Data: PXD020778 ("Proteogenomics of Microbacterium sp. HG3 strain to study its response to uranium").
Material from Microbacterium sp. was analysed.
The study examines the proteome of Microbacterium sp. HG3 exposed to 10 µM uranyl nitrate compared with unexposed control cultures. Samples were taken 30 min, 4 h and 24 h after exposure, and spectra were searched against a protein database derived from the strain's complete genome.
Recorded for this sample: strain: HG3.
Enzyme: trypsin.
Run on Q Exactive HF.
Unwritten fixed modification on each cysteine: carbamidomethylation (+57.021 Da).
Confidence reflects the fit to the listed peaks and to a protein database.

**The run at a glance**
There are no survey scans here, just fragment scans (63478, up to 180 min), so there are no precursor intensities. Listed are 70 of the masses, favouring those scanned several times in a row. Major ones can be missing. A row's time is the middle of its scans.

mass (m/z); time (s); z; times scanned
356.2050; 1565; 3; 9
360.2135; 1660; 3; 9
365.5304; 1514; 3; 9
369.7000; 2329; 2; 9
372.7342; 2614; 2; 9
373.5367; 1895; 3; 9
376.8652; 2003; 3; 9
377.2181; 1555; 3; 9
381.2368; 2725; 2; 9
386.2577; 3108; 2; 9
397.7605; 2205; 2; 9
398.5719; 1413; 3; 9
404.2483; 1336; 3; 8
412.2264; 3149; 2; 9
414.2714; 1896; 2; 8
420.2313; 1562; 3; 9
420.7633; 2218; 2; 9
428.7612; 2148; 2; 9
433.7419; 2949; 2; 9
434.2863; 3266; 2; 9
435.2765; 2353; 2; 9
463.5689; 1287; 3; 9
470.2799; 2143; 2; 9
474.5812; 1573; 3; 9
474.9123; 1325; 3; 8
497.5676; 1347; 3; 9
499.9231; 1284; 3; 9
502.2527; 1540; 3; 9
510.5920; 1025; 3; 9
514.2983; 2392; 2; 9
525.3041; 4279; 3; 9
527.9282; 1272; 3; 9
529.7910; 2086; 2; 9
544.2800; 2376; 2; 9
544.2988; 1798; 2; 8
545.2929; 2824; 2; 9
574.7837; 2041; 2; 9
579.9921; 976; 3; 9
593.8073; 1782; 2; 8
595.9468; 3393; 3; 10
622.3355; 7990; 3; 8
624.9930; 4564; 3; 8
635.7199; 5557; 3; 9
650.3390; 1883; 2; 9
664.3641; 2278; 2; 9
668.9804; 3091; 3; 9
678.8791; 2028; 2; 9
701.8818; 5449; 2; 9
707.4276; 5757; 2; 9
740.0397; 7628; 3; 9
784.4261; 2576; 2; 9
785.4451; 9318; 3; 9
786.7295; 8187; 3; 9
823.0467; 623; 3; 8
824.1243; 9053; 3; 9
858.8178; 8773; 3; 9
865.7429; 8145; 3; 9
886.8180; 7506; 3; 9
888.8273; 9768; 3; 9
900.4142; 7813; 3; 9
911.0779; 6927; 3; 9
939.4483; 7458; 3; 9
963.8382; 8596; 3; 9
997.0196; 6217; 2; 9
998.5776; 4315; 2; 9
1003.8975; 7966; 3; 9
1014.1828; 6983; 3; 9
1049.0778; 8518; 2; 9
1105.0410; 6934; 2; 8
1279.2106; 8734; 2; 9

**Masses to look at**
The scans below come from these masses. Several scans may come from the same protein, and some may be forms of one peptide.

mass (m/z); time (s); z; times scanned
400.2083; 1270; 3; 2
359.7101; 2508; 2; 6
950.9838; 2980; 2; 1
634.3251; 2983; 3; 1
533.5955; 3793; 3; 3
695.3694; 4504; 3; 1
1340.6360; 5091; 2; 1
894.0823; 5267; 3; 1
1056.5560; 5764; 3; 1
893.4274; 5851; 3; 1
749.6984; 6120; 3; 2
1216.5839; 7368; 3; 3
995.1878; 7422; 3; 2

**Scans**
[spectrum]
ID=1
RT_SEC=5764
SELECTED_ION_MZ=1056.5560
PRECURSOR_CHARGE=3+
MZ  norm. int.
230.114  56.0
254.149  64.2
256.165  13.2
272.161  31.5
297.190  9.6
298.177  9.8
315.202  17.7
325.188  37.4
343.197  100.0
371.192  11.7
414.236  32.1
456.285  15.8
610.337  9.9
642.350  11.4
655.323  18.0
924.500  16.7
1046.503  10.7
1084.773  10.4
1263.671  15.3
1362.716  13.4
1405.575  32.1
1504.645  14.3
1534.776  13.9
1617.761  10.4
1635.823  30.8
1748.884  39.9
Proposed peptides:
1. ISAALADPAPLNWVITGDSITHGLVHTQGGR	90%
Marked peaks: int. TQ (230.11), b3-H2O+ (254.15), int. AAL (256.17), b3+ (272.16), a4+ (315.20), b4-H2O+ (325.19), b4+ (343.20), int. ALAD (371.19), b5+ (456.29), int. PLNWV (610.34), b7+ (642.35), y6+ (655.32), y9+ (924.50), y24++ (1263.67), y13+ (1362.72), y15+ (1534.78), y16+ (1635.82), y17+ (1748.88)

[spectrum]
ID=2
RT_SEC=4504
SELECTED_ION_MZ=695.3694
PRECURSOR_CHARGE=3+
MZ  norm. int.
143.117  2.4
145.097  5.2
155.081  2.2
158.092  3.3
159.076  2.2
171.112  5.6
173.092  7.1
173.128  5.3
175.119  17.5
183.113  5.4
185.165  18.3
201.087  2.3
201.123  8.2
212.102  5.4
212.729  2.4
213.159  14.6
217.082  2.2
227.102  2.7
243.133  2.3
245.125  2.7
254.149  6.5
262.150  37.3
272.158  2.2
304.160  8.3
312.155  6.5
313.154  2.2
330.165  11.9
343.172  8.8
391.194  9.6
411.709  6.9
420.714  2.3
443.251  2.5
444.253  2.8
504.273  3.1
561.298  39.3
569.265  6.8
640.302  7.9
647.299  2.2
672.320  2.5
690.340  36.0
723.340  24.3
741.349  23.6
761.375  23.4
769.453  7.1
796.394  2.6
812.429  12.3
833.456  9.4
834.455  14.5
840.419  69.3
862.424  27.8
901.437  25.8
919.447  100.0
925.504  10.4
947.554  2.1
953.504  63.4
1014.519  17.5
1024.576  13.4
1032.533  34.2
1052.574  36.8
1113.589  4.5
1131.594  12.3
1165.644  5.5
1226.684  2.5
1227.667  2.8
Proposed peptides:
1. ARDPEATVLVLGTAEGLESR	99%
Marked peaks: int. LG-CO (143.12), int. AT-CO (145.10), int. AT-H2O (155.08), y1-NH3+ (158.09), int. GT (159.08), int. LG (171.11), int. AT (173.09), int. TV-CO (173.13), y1+ (175.12), int. TV-H2O (183.11), int. VL-CO (185.17), int. EA (201.09), int. TV (201.12), b4-NH3++ (212.10), int. VL (213.16), int. ES (217.08), int. PE (227.10), int. LE (243.13), y2-NH3+ (245.13), int. ATV-H2O (254.15), y2+ (262.15), int. ATV (272.16), int. LES-H2O (312.16), int. LES (330.17), b3+ (343.17), y3+ (391.19), b8-H2O++ (411.71), b8++ (420.71), y4+ (504.27), y5+ (561.30), b5+ (569.27), b6+ (640.30), y6-H2O+ (672.32), y6+ (690.34), b7-H2O+ (723.34), b7+ (741.35), y7+ (761.38), a8+ (812.43), b8+ (840.42), y8+ (862.42), y9-H2O+ (901.44), y9+ (919.45), a9+ (925.50), b9+ (953.50), y10-H2O+ (1014.52), a10+ (1024.58), y10+ (1032.53), b10+ (1052.57), y11-H2O+ (1113.59), y11+ (1131.59), b11+ (1165.64), y12-H2O+ (1226.68), y12-NH3+ (1227.67)

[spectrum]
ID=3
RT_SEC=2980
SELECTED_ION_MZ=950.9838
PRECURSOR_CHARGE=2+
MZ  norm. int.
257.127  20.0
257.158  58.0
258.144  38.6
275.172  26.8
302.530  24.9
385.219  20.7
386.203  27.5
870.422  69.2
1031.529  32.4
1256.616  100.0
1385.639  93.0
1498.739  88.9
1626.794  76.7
Proposed peptides:
1. AVDALREDGTLDELQQK	90%
Protein: Amino acid ABC transporter substrate-binding protein (DC432_12475, A0A2T7W9W0, Microbacterium testaceum)
Marked peaks: y2-H2O+ (257.16), a3+ (258.14), y2+ (275.17), y3-H2O+ (385.22), y3-NH3+ (386.20), b8+ (870.42), y9+ (1031.53), b12+ (1256.62), b13+ (1385.64), b14+ (1498.74), b15+ (1626.79)

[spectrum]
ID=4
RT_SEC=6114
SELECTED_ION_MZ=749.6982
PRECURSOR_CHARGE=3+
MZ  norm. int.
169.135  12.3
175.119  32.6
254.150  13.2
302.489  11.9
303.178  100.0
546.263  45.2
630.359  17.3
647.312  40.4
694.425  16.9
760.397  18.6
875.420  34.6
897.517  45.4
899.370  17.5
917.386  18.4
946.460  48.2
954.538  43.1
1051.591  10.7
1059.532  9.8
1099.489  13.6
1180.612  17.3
Proposed peptides:
1. TGTAEADEAAVTALADLTGADQR	90%
Marked peaks: y1+ (175.12), y2+ (303.18), y5+ (546.26), y6+ (647.31), y7+ (760.40), y8+ (875.42), b10-H2O+ (899.37), b10+ (917.39), y9+ (946.46), b12-H2O+ (1099.49)

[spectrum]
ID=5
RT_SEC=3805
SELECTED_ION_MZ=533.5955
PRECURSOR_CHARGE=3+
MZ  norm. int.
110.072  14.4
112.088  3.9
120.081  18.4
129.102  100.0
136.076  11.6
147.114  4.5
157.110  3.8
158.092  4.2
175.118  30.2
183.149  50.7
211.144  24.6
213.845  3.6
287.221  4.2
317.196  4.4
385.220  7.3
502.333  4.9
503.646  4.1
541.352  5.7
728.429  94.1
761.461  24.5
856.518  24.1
Proposed peptides: no reliable match

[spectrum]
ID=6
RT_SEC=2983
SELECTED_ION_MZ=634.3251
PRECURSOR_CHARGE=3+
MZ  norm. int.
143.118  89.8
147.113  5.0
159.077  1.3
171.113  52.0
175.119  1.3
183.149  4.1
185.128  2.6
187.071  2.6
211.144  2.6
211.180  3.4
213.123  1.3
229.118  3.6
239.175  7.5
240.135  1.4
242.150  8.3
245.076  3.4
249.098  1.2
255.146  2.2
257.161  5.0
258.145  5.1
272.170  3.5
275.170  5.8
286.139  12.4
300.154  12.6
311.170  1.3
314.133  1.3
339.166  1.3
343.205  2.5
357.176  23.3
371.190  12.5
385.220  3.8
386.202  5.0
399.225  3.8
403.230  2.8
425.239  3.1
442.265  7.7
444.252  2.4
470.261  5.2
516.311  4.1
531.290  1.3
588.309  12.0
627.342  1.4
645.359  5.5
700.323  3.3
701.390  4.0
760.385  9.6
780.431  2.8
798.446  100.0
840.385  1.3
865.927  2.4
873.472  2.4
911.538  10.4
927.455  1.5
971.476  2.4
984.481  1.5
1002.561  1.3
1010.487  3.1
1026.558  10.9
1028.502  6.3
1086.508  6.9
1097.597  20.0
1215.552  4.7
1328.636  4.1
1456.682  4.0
Proposed peptides:
1. AVDALREDGTLDELQQK	99%
Protein: Amino acid ABC transporter substrate-binding protein (DC432_12475, A0A2T7W9W0, Microbacterium testaceum)
Marked peaks: a2+ (143.12), y1+ (147.11), int. GT (159.08), b2+ (171.11), int. AL (185.13), int. DA (187.07), int. LD (229.12), int. LQ (242.15), int. ED (245.08), y2-H2O+ (257.16), a3+ (258.15), y2+ (275.17), b3+ (286.14), int. DAL (300.15), b4-H2O+ (339.17), b4+ (357.18), int. ELQ (371.19), y3-H2O+ (385.22), y3-NH3+ (386.20), int. VDAL (399.23), y3+ (403.23), a5+ (442.27), b5+ (470.26), y4+ (516.31), y5-H2O+ (627.34), y5+ (645.36), y6+ (760.39), y15++ (865.93), y7+ (873.47), b9+ (927.46), b10-H2O+ (1010.49), b10+ (1028.50)

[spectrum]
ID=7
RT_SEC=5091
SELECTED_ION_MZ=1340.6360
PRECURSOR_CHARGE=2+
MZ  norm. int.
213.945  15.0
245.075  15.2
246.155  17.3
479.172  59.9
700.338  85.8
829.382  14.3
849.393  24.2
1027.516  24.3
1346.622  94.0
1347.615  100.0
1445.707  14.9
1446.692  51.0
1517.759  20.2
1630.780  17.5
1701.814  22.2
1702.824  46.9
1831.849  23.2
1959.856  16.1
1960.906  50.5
Proposed peptides:
1. SFDEIKEEANAVGFDVVEGPNGEAR selected as M+1	90%
Marked peaks: int. DE (245.08), y2+ (246.16), b4+ (479.17), y7+ (700.34), y8+ (829.38), b7+ (849.39), y10+ (1027.52), y13+ (1346.62), y13+ isotope (1347.62), y14+ (1445.71), y16+ (1630.78), y17+ (1701.81), y17+ isotope (1702.82)

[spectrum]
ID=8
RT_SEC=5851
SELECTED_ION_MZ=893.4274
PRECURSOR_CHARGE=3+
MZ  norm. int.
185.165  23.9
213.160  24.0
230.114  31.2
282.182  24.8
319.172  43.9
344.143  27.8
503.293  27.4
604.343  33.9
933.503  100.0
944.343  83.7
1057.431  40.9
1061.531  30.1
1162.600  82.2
Proposed peptides:
1. TPAADEDDELVSAAMTQTEVTALGSR	90%
Marked peaks: int. LV-CO (185.17), int. LV (213.16), int. TQ (230.11), y3+ (319.17), y5+ (503.29), y6+ (604.34), y9+ (933.50), b9+ (944.34), b10+ (1057.43), y11+ (1162.60)

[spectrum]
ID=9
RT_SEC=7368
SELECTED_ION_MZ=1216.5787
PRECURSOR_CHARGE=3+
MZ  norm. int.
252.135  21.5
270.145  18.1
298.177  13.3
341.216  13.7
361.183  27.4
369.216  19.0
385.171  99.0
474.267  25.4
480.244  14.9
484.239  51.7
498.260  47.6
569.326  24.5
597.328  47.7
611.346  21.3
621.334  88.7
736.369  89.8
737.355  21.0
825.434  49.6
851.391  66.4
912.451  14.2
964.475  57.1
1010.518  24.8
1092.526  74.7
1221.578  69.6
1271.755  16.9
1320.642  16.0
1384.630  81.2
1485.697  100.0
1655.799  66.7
Proposed peptides:
1. VPTADLLDGQPGRADEDELGLTYEQIDDFLEGR	99%
Protein: NH(3)-dependent NAD(+) synthetase (nadE, A0AAJ6APX8, Microbacterium maritypicum)
Marked peaks: int. PTA-H2O (252.14), int. PTA (270.15), b3+ (298.18), a4+ (341.22), y3+ (361.18), b4+ (369.22), int. PTAD (385.17), y4+ (474.27), b5+ (484.24), int. PTADL (498.26), a6+ (569.33), b6+ (597.33), int. PTADLL (611.35), y5+ (621.33), y6+ (736.37), b8+ (825.43), y7+ (851.39), y8+ (964.48), b10+ (1010.52), y9+ (1092.53), y10+ (1221.58), y11+ (1384.63), y12+ (1485.70), y14+ (1655.80)

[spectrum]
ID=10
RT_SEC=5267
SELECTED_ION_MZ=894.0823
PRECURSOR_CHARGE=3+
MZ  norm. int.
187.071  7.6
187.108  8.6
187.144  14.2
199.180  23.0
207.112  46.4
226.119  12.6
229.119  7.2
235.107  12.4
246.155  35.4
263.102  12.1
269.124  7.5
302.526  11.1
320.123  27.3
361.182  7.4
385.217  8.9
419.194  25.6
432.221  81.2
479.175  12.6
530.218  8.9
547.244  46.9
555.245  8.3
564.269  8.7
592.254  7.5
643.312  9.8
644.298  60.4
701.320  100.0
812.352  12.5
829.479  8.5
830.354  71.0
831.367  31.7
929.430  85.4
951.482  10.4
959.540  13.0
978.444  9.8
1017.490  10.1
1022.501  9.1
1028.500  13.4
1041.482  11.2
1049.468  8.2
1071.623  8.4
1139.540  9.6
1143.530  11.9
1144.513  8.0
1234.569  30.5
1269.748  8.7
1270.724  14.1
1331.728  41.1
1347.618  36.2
Proposed peptides:
1. SFDEIKEEANAVGFDVVEGPN[Deamidated]GEAR	98%
Marked peaks: int. EG (187.07), a2+ (207.11), int. VE (229.12), b2+ (235.11), y2+ (246.16), int. FD (263.10), int. GFD (320.12), int. VGFD (419.19), y4+ (432.22), b4+ (479.18), y5-NH3+ (530.22), y5+ (547.24), b5+ (592.25), y6+ (644.30), y7+ (701.32), y8-H2O+ (812.35), y8+ (830.35), y9+ (929.43), b8+ (978.44), y10+ (1028.50), b9+ (1049.47), y11+ (1143.53), b22-H2O++ (1144.51), b11+ (1234.57), y13+ (1347.62)

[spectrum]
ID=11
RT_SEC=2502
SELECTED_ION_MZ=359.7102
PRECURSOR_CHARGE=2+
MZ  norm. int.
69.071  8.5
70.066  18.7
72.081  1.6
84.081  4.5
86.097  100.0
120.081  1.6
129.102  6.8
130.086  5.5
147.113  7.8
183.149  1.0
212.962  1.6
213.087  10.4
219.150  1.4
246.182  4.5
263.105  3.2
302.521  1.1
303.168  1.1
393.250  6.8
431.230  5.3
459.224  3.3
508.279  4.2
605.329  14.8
Proposed peptides: unassigned

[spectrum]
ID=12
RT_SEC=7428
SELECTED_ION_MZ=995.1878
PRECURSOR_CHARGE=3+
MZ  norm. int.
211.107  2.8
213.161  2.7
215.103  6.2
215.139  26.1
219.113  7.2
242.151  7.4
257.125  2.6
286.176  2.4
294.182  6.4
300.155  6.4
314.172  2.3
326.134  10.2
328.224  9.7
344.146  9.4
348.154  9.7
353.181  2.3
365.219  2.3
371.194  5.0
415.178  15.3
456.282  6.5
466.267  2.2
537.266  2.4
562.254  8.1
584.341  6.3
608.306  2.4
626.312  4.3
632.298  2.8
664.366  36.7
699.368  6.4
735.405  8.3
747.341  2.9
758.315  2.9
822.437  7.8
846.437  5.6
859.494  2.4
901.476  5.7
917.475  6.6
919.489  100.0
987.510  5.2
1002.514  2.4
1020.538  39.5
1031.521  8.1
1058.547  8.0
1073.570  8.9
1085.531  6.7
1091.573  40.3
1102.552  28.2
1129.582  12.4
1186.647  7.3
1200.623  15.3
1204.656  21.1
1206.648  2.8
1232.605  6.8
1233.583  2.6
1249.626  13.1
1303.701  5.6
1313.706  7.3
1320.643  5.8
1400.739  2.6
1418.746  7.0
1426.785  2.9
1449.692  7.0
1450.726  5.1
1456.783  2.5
Proposed peptides: unidentified

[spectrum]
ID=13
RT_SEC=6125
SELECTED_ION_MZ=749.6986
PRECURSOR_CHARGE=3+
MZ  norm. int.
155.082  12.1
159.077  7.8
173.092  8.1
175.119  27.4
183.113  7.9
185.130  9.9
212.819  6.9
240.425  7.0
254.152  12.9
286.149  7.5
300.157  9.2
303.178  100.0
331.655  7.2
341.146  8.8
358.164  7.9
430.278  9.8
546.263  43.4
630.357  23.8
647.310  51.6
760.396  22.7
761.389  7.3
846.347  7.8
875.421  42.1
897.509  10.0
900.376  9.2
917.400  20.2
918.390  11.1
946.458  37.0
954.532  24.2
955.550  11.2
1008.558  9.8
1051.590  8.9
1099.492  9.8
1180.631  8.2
The same precursor as scan 4 and at about the same time. Recurring here: that scan's y1+, y2+, y5+, y6+, y7+, y8+ and y9+.
Proposed peptides:
1. TGTAEADEAAVTALADLTGADQR	90%
Marked peaks: int. TA-H2O (155.08), b2+ (159.08), int. TA (173.09), y1+ (175.12), int. AL (185.13), y2-NH3+ (286.15), int. LAD (300.16), y2+ (303.18), y5+ (546.26), y6+ (647.31), y7+ (760.40), b9+ (846.35), y8+ (875.42), y9+ (946.46), b12-H2O+ (1099.49)

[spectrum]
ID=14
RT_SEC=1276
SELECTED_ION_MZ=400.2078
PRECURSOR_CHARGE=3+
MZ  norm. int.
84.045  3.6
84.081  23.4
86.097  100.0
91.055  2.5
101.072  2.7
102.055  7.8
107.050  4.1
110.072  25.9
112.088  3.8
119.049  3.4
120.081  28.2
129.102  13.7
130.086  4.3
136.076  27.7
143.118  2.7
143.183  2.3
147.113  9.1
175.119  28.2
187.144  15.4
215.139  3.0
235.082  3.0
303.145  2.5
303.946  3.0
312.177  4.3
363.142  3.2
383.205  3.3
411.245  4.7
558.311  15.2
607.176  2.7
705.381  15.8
Proposed peptides:
1. IENHFFVHR	99%
Marked peaks: immonium E-H2O (84.05), immonium L/I (86.10), immonium E (102.06), immonium H (110.07), immonium R-NH3 (112.09), immonium F (120.08), y1+ (175.12), a2+ (215.14), y2+ (312.18), y3+ (411.25), y4+ (558.31), y5+ (705.38)

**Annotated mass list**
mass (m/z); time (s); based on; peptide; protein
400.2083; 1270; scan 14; IENHFFVHR; -
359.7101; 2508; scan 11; not assigned; -
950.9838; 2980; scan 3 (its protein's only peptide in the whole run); AVDALREDGTLDELQQK; Amino acid ABC transporter substrate-binding protein (A0A2T7W9W0) (rests on one peptide)
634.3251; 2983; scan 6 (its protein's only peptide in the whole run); AVDALREDGTLDELQQK; Amino acid ABC transporter substrate-binding protein (A0A2T7W9W0) (rests on one peptide)
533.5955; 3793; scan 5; not assigned; -
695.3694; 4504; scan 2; ARDPEATVLVLGTAEGLESR; -
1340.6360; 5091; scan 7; SFDEIKEEANAVGFDVVEGPNGEAR selected as M+1; -
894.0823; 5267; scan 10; SFDEIKEEANAVGFDVVEGPN[Deamidated]GEAR; -
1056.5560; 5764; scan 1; ISAALADPAPLNWVITGDSITHGLVHTQGGR; -
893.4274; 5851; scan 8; TPAADEDDELVSAAMTQTEVTALGSR; -
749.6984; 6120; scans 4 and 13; TGTAEADEAAVTALADLTGADQR; -
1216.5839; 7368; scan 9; VPTADLLDGQPGRADEDELGLTYEQIDDFLEGR; nadE
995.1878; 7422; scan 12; not assigned; -